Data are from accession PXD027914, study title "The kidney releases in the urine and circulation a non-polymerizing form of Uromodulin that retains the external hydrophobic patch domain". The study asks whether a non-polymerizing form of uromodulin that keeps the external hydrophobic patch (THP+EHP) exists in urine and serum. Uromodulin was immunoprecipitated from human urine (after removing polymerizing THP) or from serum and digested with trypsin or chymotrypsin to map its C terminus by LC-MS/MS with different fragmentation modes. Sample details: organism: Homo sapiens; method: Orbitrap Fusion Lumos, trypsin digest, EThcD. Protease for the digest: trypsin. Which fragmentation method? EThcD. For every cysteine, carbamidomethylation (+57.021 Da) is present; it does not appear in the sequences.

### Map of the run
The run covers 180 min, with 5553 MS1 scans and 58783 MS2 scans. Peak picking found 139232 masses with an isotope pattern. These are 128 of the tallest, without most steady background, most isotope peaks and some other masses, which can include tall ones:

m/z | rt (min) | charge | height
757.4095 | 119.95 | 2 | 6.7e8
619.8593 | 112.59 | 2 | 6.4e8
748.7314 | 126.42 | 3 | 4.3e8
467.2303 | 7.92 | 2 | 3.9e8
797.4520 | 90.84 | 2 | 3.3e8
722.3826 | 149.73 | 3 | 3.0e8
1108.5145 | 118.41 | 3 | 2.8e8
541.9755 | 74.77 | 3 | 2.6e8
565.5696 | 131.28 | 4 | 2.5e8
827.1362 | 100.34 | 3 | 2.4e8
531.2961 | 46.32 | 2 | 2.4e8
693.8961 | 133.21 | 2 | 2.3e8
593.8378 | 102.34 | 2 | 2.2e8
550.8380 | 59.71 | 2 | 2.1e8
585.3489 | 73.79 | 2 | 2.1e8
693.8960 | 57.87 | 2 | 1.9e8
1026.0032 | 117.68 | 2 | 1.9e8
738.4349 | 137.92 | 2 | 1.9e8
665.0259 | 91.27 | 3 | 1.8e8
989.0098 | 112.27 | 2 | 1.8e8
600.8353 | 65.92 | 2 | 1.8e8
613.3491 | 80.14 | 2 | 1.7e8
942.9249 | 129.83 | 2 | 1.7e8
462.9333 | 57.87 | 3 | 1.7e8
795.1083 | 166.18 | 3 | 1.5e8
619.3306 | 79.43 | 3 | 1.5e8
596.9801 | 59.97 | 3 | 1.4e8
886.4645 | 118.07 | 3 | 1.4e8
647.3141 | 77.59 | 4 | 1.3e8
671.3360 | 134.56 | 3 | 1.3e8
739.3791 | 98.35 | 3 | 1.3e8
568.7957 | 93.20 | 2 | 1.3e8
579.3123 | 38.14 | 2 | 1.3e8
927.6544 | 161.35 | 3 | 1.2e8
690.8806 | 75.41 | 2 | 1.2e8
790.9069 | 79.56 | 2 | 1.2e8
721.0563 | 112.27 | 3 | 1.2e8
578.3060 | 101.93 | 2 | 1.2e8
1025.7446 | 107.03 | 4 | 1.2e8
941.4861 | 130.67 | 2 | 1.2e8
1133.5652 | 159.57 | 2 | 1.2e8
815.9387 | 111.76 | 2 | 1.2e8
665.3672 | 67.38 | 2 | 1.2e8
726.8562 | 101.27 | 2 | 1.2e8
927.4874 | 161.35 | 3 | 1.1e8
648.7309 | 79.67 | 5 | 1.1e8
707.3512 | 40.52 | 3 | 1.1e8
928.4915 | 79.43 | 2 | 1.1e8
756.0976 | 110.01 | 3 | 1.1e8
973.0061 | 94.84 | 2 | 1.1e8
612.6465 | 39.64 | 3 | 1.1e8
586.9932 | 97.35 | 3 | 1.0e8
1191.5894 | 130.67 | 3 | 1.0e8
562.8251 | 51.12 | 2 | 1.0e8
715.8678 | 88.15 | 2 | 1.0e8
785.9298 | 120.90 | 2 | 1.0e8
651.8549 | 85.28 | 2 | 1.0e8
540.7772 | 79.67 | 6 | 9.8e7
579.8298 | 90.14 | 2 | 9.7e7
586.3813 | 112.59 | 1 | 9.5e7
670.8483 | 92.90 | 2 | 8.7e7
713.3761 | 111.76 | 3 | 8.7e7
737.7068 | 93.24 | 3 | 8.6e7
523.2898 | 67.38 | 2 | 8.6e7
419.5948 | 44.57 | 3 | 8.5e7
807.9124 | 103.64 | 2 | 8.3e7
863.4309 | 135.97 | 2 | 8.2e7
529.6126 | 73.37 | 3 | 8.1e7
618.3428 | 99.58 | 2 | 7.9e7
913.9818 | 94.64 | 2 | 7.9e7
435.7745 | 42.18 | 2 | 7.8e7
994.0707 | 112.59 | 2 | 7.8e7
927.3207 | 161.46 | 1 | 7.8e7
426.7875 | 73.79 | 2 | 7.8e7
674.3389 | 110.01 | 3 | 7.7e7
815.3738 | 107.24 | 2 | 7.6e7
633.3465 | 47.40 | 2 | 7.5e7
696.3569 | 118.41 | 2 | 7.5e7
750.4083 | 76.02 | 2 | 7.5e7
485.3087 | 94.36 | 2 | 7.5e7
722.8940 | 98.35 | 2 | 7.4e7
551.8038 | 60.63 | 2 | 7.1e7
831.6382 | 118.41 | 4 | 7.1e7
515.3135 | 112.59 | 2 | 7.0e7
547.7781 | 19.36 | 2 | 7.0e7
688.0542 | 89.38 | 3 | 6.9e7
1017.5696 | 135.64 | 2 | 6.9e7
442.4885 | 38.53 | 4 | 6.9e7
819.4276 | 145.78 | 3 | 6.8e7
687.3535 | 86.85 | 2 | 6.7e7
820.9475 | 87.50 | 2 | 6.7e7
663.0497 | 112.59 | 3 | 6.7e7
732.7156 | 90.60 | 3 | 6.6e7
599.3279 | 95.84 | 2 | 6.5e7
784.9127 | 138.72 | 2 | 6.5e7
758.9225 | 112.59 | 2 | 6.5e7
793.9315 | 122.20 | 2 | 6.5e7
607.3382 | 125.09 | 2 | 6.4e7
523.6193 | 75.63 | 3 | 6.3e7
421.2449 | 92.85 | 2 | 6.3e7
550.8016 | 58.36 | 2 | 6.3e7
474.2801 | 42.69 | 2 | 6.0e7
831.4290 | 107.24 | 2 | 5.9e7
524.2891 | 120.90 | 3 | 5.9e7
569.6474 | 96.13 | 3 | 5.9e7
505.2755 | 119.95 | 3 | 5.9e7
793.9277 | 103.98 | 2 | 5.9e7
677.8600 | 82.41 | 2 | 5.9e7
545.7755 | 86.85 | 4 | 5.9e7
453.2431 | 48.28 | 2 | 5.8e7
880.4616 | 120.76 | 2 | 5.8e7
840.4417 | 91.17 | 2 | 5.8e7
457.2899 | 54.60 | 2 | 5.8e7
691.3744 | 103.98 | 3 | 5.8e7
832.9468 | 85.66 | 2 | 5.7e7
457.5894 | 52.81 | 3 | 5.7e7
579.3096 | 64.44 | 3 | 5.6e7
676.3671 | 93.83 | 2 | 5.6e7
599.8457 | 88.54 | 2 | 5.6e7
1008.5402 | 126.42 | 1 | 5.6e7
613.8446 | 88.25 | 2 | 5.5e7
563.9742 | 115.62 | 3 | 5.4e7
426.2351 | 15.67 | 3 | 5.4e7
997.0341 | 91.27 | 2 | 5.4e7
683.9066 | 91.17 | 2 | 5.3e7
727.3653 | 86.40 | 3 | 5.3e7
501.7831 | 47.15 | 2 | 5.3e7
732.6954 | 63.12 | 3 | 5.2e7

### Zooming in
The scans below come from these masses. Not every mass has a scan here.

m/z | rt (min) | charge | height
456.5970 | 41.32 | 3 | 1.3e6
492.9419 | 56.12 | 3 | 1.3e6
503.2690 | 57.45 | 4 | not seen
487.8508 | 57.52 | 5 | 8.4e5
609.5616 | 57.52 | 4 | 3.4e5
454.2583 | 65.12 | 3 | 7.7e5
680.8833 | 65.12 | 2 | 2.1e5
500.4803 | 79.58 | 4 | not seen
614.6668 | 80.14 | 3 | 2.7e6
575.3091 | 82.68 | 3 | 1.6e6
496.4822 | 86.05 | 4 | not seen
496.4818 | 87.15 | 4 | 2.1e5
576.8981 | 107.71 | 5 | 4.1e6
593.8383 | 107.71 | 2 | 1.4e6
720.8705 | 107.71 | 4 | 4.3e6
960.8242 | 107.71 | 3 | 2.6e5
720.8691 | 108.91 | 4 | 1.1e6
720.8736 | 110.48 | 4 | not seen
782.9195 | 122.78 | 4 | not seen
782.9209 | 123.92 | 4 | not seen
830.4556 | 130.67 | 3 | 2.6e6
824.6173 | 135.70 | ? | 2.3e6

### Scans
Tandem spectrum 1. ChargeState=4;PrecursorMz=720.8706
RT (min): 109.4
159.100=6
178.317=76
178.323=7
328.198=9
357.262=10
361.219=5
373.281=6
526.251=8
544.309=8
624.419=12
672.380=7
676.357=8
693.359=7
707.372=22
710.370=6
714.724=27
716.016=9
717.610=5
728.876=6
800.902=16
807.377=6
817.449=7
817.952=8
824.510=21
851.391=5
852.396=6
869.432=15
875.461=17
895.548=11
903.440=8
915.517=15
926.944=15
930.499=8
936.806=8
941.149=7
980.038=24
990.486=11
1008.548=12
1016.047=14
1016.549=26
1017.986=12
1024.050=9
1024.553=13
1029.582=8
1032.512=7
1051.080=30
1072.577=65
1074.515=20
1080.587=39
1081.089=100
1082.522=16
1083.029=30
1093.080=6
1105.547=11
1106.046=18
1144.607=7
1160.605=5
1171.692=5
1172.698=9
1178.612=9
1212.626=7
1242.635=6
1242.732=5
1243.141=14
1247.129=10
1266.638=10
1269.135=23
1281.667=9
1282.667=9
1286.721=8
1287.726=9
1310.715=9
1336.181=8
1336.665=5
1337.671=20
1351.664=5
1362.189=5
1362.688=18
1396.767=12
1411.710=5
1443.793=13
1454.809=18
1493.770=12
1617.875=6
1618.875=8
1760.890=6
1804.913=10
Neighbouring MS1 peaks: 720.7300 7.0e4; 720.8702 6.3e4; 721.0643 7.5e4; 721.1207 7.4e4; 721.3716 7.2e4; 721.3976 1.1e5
Call: HGWQSTHTAVEVLHHDLPFLVDSVR [0.90]
Marked peaks:
- 361.219: y3
- 1024.050: y18^2+
- 159.100: z1
- 672.380: z6
- 1029.582: z9
- 1144.607: z10
- 1281.667: z11
- 1016.047: z18^2+
- 1178.612: z21^2+
- 1242.635: z22^2+
- 526.251: c4
- 851.391: c7
- 800.902: c14^2+
- 869.432: c15^2+
- 926.944: c16^2+
- 1105.547: c19^2+
- 1269.135: c22^2+
- 1362.189: c24^2+
- 817.449: y7-18
- 1016.549: z18^2+ iso1
- 1024.553: y18^2+ iso1
- 1106.046: c19^2+ iso1
- 1243.141: z22^2+ iso1
- 1282.667: z11 iso1

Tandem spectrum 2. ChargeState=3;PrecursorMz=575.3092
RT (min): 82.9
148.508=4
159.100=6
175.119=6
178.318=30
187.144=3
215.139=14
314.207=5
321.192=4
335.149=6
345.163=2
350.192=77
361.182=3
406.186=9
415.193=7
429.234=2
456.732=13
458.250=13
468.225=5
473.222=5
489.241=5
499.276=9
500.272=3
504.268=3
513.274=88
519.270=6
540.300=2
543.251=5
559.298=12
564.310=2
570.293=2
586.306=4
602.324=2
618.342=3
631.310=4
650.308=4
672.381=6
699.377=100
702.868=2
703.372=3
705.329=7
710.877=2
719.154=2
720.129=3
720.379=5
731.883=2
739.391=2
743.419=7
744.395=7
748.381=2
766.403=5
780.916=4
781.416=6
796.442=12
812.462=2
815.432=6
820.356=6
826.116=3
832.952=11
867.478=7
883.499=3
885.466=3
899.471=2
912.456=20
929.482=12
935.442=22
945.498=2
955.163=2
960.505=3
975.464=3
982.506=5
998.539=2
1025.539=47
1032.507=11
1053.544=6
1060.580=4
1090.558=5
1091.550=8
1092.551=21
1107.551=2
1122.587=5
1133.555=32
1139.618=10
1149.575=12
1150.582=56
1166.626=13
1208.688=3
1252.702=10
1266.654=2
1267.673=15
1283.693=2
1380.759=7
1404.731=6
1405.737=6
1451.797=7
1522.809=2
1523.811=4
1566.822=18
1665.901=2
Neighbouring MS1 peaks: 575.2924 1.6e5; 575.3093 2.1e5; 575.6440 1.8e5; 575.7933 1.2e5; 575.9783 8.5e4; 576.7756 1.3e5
Call: FVGHTLADAIPLQADR [0.99]
Marked peaks:
- 175.119: y1
- 361.182: y3
- 489.241: y4
- 602.324: y5
- 699.377: y6
- 350.192: y6^2+
- 812.462: y7
- 883.499: y8
- 1283.693: y12
- 710.877: y13^2+
- 739.391: y14^2+
- 159.100: z1
- 345.163: z3
- 473.222: z4
- 586.306: z5
- 796.442: z7
- 867.478: z8
- 982.506: z9
- 1053.544: z10
- 1166.626: z11
- 1267.673: z12
- 1404.731: z13
- 702.868: z13^2+
- 780.916: z15^2+
- 912.456: b9
- 456.732: b9^2+
- 1025.539: b10
- 513.274: b10^2+
- 1122.587: b11
- 618.342: b12^2+
- 321.192: c3
- 458.250: c4
- 559.298: c5
- 672.381: c6
- 743.419: c7
- 929.482: c9
- 1139.618: c11
- 1252.702: c12
- 1380.759: c13
- 1451.797: c14
- 1566.822: c15
- 1405.737: z13+1
- 504.268: b10-18^2+
- 766.403: b15-18^2+
- 781.416: z15^2+ iso1
Probably co-isolated: TIVDAMLACR (2+, m/z 575.29): b2 215.139, b3 314.207, y2 335.149, y3 406.186, b4 429.234, b5 500.272, y4 519.270, b6 631.310, y5 650.308, b7 744.395, b8 815.432, y8 935.442, b9 975.464

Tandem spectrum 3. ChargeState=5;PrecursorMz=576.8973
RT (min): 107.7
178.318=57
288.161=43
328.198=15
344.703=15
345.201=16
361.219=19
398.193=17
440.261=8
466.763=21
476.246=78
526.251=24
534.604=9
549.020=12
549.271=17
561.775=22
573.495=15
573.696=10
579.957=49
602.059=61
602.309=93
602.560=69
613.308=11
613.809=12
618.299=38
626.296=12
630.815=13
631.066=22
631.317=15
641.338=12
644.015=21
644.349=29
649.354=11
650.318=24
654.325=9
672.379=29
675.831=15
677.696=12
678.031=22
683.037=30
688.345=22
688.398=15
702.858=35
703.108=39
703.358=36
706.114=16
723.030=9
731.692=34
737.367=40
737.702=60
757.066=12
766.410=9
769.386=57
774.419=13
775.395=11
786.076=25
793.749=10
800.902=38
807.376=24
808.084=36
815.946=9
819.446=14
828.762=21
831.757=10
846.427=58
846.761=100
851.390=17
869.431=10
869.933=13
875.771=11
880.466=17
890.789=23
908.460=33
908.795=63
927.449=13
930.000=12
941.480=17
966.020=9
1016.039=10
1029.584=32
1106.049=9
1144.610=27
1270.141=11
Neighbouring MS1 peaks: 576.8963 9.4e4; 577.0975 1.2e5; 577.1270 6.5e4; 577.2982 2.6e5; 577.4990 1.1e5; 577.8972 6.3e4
The same neutral mass as scan 1, at another charge, but 2 min earlier. The peaks in common include scan 1's c7, c14^2+, c15^2+, y3, z6, z9, z10 and z18^2+.
Call: HGWQSTHTAVEVLHHDLPFLVDSVR [0.99]
Marked peaks:
- 361.219: y3
- 476.246: y4
- 288.161: y5^2+
- 688.398: y6
- 344.703: y6^2+
- 466.763: y8^2+
- 649.354: y11^2+
- 774.419: y13^2+
- 683.037: y18^3+
- 345.201: z3
- 672.379: z6
- 819.446: z7
- 1029.584: z9
- 1144.610: z10
- 641.338: z11^2+
- 766.410: z13^2+
- 815.946: z14^2+
- 880.466: z15^2+
- 930.000: z16^2+
- 644.015: z17^3+
- 1016.039: z18^2+
- 677.696: z18^3+
- 757.066: z20^3+
- 786.076: z21^3+
- 828.762: z22^3+
- 890.789: z23^3+
- 650.318: b17^3+
- 731.692: b19^3+
- 769.386: b20^3+
- 398.193: c3
- 526.251: c4
- 851.390: c7
- 561.775: c10^2+
- 626.296: c11^2+
- 675.831: c12^2+
- 800.902: c14^2+
- 869.431: c15^2+
- 579.957: c15^3+
- 618.299: c16^3+
- 688.345: c18^3+
- 737.367: c19^3+
- 808.084: c21^3+
- 846.427: c22^3+
- 908.460: c24^3+
- 573.495: precursor-17^5+
- 573.696: precursor-17^5+ iso1
- 644.349: z17^3+ iso1
- 678.031: z18^3+ iso1
- 737.702: c19^3+ iso1
- 846.761: c22^3+ iso1
- 869.933: c15^2+ iso1
- 908.795: c24^3+ iso1

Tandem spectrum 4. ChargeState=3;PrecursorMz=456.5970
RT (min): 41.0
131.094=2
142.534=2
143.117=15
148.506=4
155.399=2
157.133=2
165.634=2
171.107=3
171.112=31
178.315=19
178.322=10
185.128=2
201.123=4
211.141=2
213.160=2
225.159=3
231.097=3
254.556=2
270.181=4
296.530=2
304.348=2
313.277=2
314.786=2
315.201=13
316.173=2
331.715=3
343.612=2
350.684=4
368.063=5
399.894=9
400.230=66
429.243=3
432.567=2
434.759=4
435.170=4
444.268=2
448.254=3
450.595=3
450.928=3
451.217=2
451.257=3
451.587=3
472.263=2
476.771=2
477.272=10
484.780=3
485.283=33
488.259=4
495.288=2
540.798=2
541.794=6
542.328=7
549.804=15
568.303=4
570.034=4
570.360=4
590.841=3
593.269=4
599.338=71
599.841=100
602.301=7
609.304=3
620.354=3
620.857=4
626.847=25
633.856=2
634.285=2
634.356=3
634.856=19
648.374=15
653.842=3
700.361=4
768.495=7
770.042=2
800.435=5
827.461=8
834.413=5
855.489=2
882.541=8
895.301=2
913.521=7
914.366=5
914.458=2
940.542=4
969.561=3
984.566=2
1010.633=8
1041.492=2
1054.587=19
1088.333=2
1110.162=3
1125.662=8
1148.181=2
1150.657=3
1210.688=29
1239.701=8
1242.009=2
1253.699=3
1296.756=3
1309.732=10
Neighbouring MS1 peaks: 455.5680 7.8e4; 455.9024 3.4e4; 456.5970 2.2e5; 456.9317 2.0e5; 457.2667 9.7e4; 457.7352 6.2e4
Call: VAVETPVNLNRR [0.99]
Marked peaks:
- 434.759: y7^2+
- 969.561: y8
- 485.283: y8^2+
- 549.804: y9^2+
- 599.338: y10^2+
- 399.894: y10^3+
- 634.856: y11^2+
- 315.201: z2
- 429.243: z3
- 542.328: z4
- 477.272: z8^2+
- 541.794: z9^2+
- 626.847: z11^2+
- 171.112: b2
- 270.181: b3
- 827.461: c8
- 940.542: c9
- 1054.587: c10
- 1210.688: c11
- 476.771: y8-17^2+
- 540.798: y9-18^2+
- 1253.699: z11+1
- 143.117: a2
- 450.595: precursor-18^3+
- 231.097: int ET
- 450.928: precursor-18^3+ iso1
- 599.841: y10^2+ iso1

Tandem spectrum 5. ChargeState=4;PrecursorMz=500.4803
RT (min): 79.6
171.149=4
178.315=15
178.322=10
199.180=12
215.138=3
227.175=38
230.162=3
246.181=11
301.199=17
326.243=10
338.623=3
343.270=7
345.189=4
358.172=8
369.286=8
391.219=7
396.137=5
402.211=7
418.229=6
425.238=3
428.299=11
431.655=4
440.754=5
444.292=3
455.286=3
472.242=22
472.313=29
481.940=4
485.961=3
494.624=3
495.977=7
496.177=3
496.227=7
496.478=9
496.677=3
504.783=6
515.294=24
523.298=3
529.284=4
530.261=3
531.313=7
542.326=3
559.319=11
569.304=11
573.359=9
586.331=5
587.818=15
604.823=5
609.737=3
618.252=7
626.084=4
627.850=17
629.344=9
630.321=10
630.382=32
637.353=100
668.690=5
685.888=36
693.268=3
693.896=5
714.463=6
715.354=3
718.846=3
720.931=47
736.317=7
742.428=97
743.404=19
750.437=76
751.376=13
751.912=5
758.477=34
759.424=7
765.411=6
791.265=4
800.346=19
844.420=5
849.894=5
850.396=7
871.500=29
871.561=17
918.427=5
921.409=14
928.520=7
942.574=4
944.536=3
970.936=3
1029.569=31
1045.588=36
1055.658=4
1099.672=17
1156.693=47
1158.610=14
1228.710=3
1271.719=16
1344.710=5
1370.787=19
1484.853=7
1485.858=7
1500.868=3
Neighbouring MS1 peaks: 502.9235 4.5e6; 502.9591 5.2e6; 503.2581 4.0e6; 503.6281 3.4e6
Call: M(+15.99)HDFEDAEQVVHQLER [0.90]
Marked peaks:
- 391.219: y6^2+
- 440.754: y7^2+
- 504.783: y8^2+
- 569.304: y9^2+
- 604.823: y10^2+
- 529.284: z4
- 765.411: z6
- 718.846: z12^2+
- 849.894: z14^2+
- 918.427: z15^2+
- 338.623: b5^2+
- 791.265: b6
- 396.137: b6^2+
- 431.655: b7^2+
- 496.177: b8^2+
- 609.737: b10^2+
- 693.268: c5
- 618.252: c10^2+
- 736.317: c12^2+
- 800.346: c13^2+
- 921.409: c15^2+
- 495.977: precursor-18^4+
- 496.227: precursor-17^4+
- 496.478: precursor-17^4+ iso1
- 496.677: b8^2+ iso1
- 850.396: z14^2+ iso1
Probably co-isolated: LLVETGKLDLGDVK (3+, m/z 500.63): b2 227.175, y2 246.181, b3 326.243, y4 418.229, b4 455.286, y5 531.313, y7 759.424, y9 944.536, y10 1045.588

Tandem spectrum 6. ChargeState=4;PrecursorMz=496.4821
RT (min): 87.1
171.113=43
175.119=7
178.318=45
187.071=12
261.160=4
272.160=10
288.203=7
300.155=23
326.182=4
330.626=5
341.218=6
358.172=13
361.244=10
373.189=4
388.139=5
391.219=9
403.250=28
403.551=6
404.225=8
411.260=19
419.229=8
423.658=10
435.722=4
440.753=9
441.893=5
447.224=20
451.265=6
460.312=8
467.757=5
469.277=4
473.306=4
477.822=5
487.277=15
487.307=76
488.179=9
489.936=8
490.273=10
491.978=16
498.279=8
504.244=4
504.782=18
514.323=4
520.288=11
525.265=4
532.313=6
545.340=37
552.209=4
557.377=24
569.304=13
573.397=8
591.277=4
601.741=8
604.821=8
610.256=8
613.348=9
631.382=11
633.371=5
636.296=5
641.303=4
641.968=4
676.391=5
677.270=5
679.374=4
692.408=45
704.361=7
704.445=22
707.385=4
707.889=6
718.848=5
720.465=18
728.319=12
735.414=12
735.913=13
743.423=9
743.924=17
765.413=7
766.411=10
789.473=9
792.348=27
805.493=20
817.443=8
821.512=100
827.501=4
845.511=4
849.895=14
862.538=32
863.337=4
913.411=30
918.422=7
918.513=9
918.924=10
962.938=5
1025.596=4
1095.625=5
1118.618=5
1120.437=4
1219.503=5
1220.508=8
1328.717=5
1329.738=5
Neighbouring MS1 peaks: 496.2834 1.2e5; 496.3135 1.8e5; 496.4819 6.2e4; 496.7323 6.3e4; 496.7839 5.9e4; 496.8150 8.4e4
Against scan 5, this peptide measures about 15.99 Da lighter. Shared peaks include that scan's y7^2+, y8^2+, y9^2+, y10^2+, z6, z12^2+, z14^2+ and z15^2+. Shifted by that mass, divided by the ion's charge: scan 5's b5^2+ to 330.626, b6^2+ to 388.139, b7^2+ to 423.658, b8^2+ to 488.179, b10^2+ to 601.741.
Call: MHDFEDAEQVVHQLER [0.99]
Marked peaks:
- 175.119: y1
- 391.219: y6^2+
- 440.753: y7^2+
- 504.782: y8^2+
- 569.304: y9^2+
- 604.821: y10^2+
- 403.551: y10^3+
- 441.893: y11^3+
- 765.413: z6
- 718.848: z12^2+
- 849.895: z14^2+
- 918.422: z15^2+
- 330.626: b5^2+
- 388.139: b6^2+
- 423.658: b7^2+
- 488.179: b8^2+
- 552.209: b9^2+
- 601.741: b10^2+
- 677.270: c5
- 863.337: c7
- 1120.437: c9
- 1219.503: c10
- 610.256: c10^2+
- 728.319: c12^2+
- 792.348: c13^2+
- 913.411: c15^2+
- 491.978: precursor-18^4+
- 918.924: z15^2+ iso1

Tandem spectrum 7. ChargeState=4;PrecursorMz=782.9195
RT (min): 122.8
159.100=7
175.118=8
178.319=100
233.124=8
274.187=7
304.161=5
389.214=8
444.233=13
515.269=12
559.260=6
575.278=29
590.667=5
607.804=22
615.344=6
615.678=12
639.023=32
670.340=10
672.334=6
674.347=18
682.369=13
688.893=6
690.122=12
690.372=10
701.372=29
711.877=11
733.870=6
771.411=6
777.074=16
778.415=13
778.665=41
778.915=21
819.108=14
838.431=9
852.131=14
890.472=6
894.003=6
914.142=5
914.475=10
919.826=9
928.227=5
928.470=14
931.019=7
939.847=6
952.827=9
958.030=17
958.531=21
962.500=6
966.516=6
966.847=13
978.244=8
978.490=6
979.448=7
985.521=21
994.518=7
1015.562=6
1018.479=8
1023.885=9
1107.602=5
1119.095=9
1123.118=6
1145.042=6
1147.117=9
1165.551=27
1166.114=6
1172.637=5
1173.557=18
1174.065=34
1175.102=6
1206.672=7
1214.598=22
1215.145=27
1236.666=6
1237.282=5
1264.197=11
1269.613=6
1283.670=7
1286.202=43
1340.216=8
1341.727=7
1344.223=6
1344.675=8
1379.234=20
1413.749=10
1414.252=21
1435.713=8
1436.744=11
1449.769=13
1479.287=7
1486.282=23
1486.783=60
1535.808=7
Call: TGGAFLHHGVLVLGNLTVGAPVDTQVDADVR [0.99]
Marked peaks:
- 175.118: y1
- 274.187: y2
- 389.214: y3
- 575.278: y5
- 674.347: y6
- 1018.479: y9
- 1214.598: y11
- 607.804: y11^2+
- 159.100: z1
- 444.233: z4
- 559.260: z5
- 1269.613: z12
- 962.500: z19^2+
- 1215.145: z24^2+
- 1283.670: z25^2+
- 1340.216: z26^2+
- 1413.749: z27^2+
- 966.516: z28^3+
- 894.003: b18^2+
- 615.344: b19^3+
- 958.030: b20^2+
- 639.023: b20^3+
- 819.108: b25^3+
- 852.131: b26^3+
- 890.472: b27^3+
- 914.142: b28^3+
- 985.521: b30^3+
- 233.124: c3
- 304.161: c4
- 701.372: c7
- 838.431: c8
- 994.518: c10
- 1107.602: c11
- 1206.672: c12
- 688.893: c14^2+
- 931.019: c19^2+
- 1172.637: c24^2+
- 1236.666: c25^2+
- 1286.202: c26^2+
- 1379.234: c28^2+
- 919.826: c28^3+
- 1436.744: c29^2+
- 1486.282: c30^2+
- 1341.727: b14-18
- 778.415: precursor-18^4+
- 778.665: precursor-17^4+
- 615.678: b19^3+ iso1
- 778.915: precursor-17^4+ iso1
- 914.475: b28^3+ iso1
- 958.531: b20^2+ iso1
- 966.847: z28^3+ iso1
- 1414.252: z27^2+ iso1
- 1486.783: c30^2+ iso1

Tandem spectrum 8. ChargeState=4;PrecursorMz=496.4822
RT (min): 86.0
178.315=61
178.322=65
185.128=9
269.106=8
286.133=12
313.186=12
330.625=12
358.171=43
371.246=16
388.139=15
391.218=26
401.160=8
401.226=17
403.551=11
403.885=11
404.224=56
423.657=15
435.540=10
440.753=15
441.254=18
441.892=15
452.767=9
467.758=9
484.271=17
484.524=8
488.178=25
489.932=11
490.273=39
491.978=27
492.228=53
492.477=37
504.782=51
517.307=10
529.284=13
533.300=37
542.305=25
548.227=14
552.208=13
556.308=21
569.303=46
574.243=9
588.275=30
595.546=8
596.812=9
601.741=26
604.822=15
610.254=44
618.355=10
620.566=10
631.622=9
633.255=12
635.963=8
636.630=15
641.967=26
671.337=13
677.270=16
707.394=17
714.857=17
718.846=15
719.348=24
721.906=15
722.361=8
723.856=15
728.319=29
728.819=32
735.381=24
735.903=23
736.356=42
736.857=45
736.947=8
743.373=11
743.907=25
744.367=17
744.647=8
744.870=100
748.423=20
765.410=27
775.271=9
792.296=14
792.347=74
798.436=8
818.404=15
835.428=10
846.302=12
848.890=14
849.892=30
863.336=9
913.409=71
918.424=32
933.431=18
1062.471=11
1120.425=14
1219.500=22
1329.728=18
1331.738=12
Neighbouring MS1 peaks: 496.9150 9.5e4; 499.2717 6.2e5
Same precursor as scan 6. The peaks in common include scan 6's y9^2+, y10^2+, y10^3+, y11^3+, z6, z12^2+, z14^2+ and z15^2+.
Call: MHDFEDAEQVVHQLER [0.99]
Marked peaks:
- 391.218: y6^2+
- 440.753: y7^2+
- 504.782: y8^2+
- 569.303: y9^2+
- 604.822: y10^2+
- 403.551: y10^3+
- 441.892: y11^3+
- 401.226: z3
- 529.284: z4
- 765.410: z6
- 596.812: z10^2+
- 718.846: z12^2+
- 849.892: z14^2+
- 918.424: z15^2+
- 269.106: b2
- 330.625: b5^2+
- 775.271: b6
- 388.139: b6^2+
- 846.302: b7
- 423.657: b7^2+
- 488.178: b8^2+
- 552.208: b9^2+
- 601.741: b10^2+
- 286.133: c2
- 401.160: c3
- 548.227: c4
- 677.270: c5
- 792.296: c6
- 863.336: c7
- 1120.425: c9
- 1219.500: c10
- 610.254: c10^2+
- 728.319: c12^2+
- 792.347: c13^2+
- 848.890: c14^2+
- 913.409: c15^2+
- 491.978: precursor-18^4+
- 492.228: precursor-17^4+
- 403.885: y10^3+ iso1
- 492.477: precursor-17^4+ iso1
- 719.348: z12^2+ iso1
- 728.819: c12^2+ iso1

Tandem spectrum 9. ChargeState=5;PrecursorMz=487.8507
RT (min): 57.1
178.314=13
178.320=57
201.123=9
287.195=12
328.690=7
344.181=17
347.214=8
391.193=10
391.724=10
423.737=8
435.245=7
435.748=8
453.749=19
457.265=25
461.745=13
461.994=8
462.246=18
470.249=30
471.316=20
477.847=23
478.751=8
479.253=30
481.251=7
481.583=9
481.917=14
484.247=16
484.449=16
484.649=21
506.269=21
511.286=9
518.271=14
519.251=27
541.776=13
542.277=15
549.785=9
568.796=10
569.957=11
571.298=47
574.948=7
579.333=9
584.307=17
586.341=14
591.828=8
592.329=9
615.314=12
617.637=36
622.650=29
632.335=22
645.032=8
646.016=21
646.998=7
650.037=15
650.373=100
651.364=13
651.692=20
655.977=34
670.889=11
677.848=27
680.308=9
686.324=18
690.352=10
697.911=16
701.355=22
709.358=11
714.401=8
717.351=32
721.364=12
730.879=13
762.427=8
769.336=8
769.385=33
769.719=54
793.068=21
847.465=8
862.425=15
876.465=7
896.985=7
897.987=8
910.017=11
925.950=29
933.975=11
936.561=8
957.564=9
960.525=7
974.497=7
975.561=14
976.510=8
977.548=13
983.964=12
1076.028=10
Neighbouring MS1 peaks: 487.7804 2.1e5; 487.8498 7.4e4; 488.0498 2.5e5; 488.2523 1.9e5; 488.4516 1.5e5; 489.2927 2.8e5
Call: HPYVGDLVHTAFSGSHQDAIRK [0.99]
Marked peaks:
- 506.269: y9^2+
- 549.785: y10^2+
- 709.358: y13^2+
- 646.998: y18^3+
- 287.195: z2
- 471.316: z4
- 586.341: z5
- 714.401: z6
- 541.776: z10^2+
- 615.314: z11^2+
- 701.355: z13^2+
- 584.307: z16^3+
- 622.650: z17^3+
- 571.298: c5
- 686.324: c6
- 518.271: c9^2+
- 568.796: c10^2+
- 677.848: c12^2+
- 721.364: c13^2+
- 574.948: c16^3+
- 925.950: c17^2+
- 617.637: c17^3+
- 655.977: c18^3+
- 717.351: c20^3+
- 769.385: c21^3+
- 484.247: precursor-18^5+
- 484.449: precursor-17^5+
- 484.649: precursor-17^5+ iso1
- 542.277: z10^2+ iso1
- 769.719: c21^3+ iso1

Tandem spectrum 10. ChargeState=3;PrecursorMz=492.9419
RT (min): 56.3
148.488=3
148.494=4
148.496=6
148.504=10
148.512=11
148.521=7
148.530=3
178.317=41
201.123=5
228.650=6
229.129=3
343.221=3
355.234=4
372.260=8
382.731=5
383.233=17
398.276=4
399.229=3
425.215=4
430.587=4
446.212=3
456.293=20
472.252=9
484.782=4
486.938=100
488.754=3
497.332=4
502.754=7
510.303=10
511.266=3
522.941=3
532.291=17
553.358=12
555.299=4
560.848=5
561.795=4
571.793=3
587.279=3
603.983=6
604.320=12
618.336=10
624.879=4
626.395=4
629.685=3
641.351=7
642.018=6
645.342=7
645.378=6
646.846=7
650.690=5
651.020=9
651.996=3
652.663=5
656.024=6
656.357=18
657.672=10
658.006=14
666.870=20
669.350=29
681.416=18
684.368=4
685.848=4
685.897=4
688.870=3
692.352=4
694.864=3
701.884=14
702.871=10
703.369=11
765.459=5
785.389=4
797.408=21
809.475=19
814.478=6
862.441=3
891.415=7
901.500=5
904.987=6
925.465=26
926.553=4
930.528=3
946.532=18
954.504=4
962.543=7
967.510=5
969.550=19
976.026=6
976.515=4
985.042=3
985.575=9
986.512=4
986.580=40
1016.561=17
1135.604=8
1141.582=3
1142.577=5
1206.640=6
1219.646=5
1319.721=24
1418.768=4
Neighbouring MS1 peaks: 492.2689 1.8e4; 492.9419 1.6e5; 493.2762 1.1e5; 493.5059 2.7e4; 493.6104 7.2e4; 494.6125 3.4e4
Call: QLLCHQAGLPALR [0.50] or QLLCHQAGLPAIR [0.50]
The sequence fits with Ile and with Leu.
Marked peaks, taking the likeliest candidate:
- 456.293: y4
- 228.650: y4^2+
- 626.395: y6
- 962.543: y9
- 561.795: y10^2+
- 618.336: y11^2+
- 343.221: z3
- 553.358: z5
- 681.416: z7
- 809.475: z8
- 946.532: z9
- 1219.646: z11
- 666.870: z12^2+
- 355.234: b3
- 511.266: b9^2+
- 372.260: c3
- 532.291: c4
- 669.350: c5
- 797.408: c6
- 925.465: c8
- 1135.604: c10
- 1206.640: c11
- 1319.721: c12
- 891.415: b8-17
- 446.212: b8-17^2+
- 502.754: b9-17^2+
- 486.938: precursor-18^3+

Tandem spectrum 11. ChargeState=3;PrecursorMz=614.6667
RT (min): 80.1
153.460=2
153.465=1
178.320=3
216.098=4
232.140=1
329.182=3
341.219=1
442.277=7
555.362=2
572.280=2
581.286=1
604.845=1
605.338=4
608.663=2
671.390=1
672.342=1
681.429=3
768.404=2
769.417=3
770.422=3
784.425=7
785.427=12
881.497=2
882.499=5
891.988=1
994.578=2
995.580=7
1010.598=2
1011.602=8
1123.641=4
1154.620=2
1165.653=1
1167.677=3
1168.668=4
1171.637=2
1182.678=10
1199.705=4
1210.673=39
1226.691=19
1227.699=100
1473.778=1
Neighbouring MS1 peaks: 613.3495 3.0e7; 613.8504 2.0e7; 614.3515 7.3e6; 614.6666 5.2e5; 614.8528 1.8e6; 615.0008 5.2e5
Call: SDVVTVATADTTPVVAPAK [0.60]
Marked peaks:
- 681.429: y7
- 341.219: y7^2+
- 1154.620: z12
- 1473.778: c15
- 608.663: precursor-18^3+

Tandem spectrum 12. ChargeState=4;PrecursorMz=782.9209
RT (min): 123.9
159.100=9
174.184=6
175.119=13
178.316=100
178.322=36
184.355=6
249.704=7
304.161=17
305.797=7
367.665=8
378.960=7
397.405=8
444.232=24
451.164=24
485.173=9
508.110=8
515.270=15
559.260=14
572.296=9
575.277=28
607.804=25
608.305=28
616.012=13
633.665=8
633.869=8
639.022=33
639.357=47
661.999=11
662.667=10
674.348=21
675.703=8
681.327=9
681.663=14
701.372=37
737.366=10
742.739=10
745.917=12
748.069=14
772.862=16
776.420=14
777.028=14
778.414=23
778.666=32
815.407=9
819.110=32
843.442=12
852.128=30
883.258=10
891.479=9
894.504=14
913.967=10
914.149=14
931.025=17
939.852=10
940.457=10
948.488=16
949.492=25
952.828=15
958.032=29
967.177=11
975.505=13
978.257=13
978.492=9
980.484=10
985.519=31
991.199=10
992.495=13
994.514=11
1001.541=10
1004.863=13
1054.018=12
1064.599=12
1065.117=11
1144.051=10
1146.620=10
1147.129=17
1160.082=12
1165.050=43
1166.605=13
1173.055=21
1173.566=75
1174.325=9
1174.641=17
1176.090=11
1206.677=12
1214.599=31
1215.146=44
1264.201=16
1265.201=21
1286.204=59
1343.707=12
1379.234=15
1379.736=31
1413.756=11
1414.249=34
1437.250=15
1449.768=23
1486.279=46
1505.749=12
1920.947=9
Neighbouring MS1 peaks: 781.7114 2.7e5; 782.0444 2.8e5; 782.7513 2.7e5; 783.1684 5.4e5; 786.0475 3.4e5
Same precursor as scan 7. Shared peaks include scan 7's y6, y11, y11^2+, z1, z4, z5, z24^2+ and z27^2+.
Call: TGGAFLHHGVLVLGNLTVGAPVDTQVDADVR [0.99]
Marked peaks:
- 175.119: y1
- 575.277: y5
- 674.348: y6
- 1214.599: y11
- 607.804: y11^2+
- 913.967: y18^2+
- 159.100: z1
- 444.232: z4
- 559.260: z5
- 1146.620: z23^2+
- 1215.146: z24^2+
- 1413.756: z27^2+
- 958.032: b20^2+
- 639.022: b20^3+
- 742.739: b23^3+
- 776.420: b24^3+
- 819.110: b25^3+
- 852.128: b26^3+
- 914.149: b28^3+
- 985.519: b30^3+
- 304.161: c4
- 701.372: c7
- 994.514: c10
- 1206.677: c12
- 745.917: c15^2+
- 931.025: c19^2+
- 1064.599: c22^2+
- 1286.204: c26^2+
- 1343.707: c27^2+
- 1379.234: c28^2+
- 1486.279: c30^2+
- 991.199: c30^3+
- 778.414: precursor-18^4+
- 778.666: precursor-17^4+
- 608.305: y11^2+ iso1
- 639.357: b20^3+ iso1
- 1147.129: z23^2+ iso1
- 1379.736: c28^2+ iso1
- 1414.249: z27^2+ iso1

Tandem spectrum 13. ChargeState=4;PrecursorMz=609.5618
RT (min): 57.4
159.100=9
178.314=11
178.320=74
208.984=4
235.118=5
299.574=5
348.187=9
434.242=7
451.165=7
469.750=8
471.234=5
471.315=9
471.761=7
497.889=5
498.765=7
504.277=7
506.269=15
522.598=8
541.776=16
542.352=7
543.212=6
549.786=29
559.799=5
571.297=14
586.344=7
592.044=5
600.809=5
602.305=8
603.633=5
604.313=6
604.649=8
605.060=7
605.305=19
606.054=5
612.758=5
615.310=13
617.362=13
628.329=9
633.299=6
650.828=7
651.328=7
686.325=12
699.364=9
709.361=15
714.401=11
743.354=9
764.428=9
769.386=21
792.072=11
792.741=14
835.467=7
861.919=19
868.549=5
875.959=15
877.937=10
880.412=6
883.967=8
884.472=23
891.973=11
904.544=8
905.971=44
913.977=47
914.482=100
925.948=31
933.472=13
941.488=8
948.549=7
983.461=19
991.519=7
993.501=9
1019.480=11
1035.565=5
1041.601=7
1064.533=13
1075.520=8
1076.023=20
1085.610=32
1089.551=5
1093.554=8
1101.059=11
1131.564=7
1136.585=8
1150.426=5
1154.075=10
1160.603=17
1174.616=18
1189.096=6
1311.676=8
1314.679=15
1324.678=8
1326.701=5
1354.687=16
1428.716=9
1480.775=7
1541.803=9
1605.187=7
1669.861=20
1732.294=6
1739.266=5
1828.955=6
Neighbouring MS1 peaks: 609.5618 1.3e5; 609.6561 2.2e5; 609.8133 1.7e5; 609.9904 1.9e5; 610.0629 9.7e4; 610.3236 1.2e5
Same neutral mass as scan 9, in a different charge state and at about the same time. Recurring here: scan 9's y9^2+, y10^2+, y13^2+, z4, z5, z6, z10^2+ and z11^2+.
Call: HPYVGDLVHTAFSGSHQDAIRK [0.99]
Marked peaks:
- 434.242: y7^2+
- 506.269: y9^2+
- 549.786: y10^2+
- 709.361: y13^2+
- 883.967: y16^2+
- 941.488: y17^2+
- 1101.059: y20^2+
- 471.315: z4
- 586.344: z5
- 714.401: z6
- 469.750: z8^2+
- 541.776: z10^2+
- 615.310: z11^2+
- 650.828: z12^2+
- 875.959: z16^2+
- 933.472: z17^2+
- 235.118: b2
- 571.297: c5
- 686.325: c6
- 1136.585: c10
- 604.313: c11^2+
- 1354.687: c12
- 861.919: c16^2+
- 925.948: c17^2+
- 983.461: c18^2+
- 1075.520: c20^2+
- 769.386: c21^3+
- 605.060: precursor-18^4+
- 605.305: precursor-17^4+
- 651.328: z12^2+ iso1
- 1076.023: c20^2+ iso1

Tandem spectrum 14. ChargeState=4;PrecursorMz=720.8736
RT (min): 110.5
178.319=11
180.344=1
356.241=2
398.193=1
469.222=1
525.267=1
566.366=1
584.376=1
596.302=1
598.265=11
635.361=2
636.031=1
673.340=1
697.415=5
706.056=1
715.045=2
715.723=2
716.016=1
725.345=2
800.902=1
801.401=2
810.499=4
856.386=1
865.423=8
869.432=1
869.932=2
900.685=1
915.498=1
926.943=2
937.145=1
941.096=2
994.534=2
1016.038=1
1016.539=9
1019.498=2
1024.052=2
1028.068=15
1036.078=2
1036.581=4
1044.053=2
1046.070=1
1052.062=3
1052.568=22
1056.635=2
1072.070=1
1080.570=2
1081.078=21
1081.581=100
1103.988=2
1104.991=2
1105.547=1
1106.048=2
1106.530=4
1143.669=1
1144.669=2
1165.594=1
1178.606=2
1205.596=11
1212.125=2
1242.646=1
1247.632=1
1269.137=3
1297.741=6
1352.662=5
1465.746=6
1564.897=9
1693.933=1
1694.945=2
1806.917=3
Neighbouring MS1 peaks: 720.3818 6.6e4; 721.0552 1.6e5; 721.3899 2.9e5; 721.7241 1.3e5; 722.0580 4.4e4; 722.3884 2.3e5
Same precursor as scan 1. Recurring here: that scan's c15^2+, c16^2+, c19^2+, c22^2+, y18^2+, z18^2+, z21^2+ and z22^2+.
Call: HGWQSTHTAVEVLHHDLPFLVDSVR [0.90]
Marked peaks:
- 1024.052: y18^2+
- 1016.038: z18^2+
- 1178.606: z21^2+
- 1242.646: z22^2+
- 398.193: c3
- 800.902: c14^2+
- 869.432: c15^2+
- 926.943: c16^2+
- 1105.547: c19^2+
- 1269.137: c22^2+
- 915.498: y8-17
- 801.401: c14^2+ iso1
- 869.932: c15^2+ iso1
- 1106.048: c19^2+ iso1

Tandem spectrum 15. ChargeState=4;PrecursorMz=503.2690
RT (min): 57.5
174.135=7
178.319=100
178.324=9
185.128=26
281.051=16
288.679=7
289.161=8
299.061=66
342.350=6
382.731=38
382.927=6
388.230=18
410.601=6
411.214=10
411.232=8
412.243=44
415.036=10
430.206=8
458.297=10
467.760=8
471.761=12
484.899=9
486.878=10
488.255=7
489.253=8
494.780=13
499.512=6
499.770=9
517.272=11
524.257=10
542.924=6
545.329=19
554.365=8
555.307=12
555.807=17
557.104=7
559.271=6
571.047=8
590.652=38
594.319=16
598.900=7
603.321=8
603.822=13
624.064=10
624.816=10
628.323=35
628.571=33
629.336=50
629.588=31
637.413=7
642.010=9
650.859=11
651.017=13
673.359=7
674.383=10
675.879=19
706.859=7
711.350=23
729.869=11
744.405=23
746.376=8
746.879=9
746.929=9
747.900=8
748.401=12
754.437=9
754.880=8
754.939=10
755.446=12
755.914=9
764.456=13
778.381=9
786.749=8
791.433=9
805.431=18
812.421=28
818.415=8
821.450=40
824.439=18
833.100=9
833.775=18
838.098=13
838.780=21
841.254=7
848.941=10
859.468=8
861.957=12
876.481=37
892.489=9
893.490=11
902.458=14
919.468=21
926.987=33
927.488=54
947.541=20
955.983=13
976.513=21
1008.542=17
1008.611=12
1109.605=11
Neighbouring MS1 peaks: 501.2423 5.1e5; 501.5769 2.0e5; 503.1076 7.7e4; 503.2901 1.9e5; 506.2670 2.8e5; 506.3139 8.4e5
Call: RDVEHGLAITLQHYTTR [0.99]
Marked peaks:
- 755.914: y13^2+
- 927.488: y16^2+
- 524.257: z4
- 902.458: z7
- 594.319: z10^2+
- 650.859: z11^2+
- 747.900: z13^2+
- 812.421: z14^2+
- 861.957: z15^2+
- 919.468: z16^2+
- 174.135: c1
- 289.161: c2
- 388.230: c3
- 517.272: c4
- 711.350: c6
- 824.439: c7
- 1109.605: c10
- 555.307: c10^2+
- 675.879: c12^2+
- 744.405: c13^2+
- 926.987: c16^2+
- 748.401: z13^2+ iso1
Probably co-isolated: LAFNSNLVK (2+, m/z 503.29): b2 185.128, y6 674.383, y7 821.450, b8 859.468, y8 892.489

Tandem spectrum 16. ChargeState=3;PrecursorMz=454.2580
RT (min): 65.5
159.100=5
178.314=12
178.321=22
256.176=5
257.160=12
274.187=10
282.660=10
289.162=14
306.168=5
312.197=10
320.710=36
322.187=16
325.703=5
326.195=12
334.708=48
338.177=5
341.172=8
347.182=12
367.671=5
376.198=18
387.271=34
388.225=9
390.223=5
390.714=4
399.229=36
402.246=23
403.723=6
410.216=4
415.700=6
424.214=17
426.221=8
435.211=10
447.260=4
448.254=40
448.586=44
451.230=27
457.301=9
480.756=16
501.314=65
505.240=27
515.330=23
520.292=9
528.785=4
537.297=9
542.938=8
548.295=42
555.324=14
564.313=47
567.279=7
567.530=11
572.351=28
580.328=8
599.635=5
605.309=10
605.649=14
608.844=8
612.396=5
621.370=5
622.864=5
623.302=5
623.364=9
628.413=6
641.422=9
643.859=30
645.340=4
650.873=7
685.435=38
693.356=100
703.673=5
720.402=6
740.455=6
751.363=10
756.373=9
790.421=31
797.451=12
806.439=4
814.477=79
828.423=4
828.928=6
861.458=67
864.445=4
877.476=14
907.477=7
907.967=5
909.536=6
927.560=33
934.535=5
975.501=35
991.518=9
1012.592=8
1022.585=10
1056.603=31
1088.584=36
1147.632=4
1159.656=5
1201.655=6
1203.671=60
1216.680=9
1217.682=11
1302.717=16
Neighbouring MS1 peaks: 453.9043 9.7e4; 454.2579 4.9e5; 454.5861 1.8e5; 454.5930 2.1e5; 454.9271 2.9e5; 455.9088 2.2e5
Call: QKLNAIELEFR [0.99]
Marked peaks:
- 322.187: y2
- 451.230: y3
- 564.313: y4
- 282.660: y4^2+
- 693.356: y5
- 347.182: y5^2+
- 806.439: y6
- 403.723: y6^2+
- 877.476: y7
- 991.518: y8
- 159.100: z1
- 306.168: z2
- 435.211: z3
- 548.295: z4
- 790.421: z6
- 861.458: z7
- 975.501: z8
- 1088.584: z9
- 1216.680: z10
- 608.844: z10^2+
- 257.160: b2
- 555.324: b5
- 334.708: b6^2+
- 797.451: b7
- 399.229: b7^2+
- 520.292: b9^2+
- 274.187: c2
- 387.271: c3
- 501.314: c4
- 572.351: c5
- 685.435: c6
- 814.477: c7
- 927.560: c8
- 1056.603: c9
- 1203.671: c10
- 338.177: y5-18^2+
- 1217.682: z10+1
- 325.703: b6-18^2+
- 326.195: b6-17^2+
- 390.223: b7-18^2+
- 390.714: b7-17^2+
- 447.260: b8-17^2+
- 448.254: precursor-18^3+
- 448.586: precursor-17^3+

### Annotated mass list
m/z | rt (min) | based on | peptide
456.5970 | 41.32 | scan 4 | VAVETPVNLNRR
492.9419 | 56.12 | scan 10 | QLLCHQAGLPALR (I or L uncertain)
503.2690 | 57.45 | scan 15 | RDVEHGLAITLQHYTTR
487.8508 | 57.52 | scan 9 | HPYVGDLVHTAFSGSHQDAIRK
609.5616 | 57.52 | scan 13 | HPYVGDLVHTAFSGSHQDAIRK
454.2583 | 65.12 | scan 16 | QKLNAIELEFR
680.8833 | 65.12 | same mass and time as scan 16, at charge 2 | QKLNAIELEFR
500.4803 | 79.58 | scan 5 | M(+15.99)HDFEDAEQVVHQLER
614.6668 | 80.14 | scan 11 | SDVVTVATADTTPVVAPAK (uncertain)
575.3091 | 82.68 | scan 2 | FVGHTLADAIPLQADR
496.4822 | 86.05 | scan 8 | MHDFEDAEQVVHQLER
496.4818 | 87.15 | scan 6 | MHDFEDAEQVVHQLER
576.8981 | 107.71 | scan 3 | HGWQSTHTAVEVLHHDLPFLVDSVR
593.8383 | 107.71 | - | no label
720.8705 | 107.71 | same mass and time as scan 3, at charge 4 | HGWQSTHTAVEVLHHDLPFLVDSVR
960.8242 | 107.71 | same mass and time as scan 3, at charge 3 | HGWQSTHTAVEVLHHDLPFLVDSVR
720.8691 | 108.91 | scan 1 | HGWQSTHTAVEVLHHDLPFLVDSVR
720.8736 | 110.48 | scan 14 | HGWQSTHTAVEVLHHDLPFLVDSVR
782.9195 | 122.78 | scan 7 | TGGAFLHHGVLVLGNLTVGAPVDTQVDADVR
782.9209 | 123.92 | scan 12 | TGGAFLHHGVLVLGNLTVGAPVDTQVDADVR
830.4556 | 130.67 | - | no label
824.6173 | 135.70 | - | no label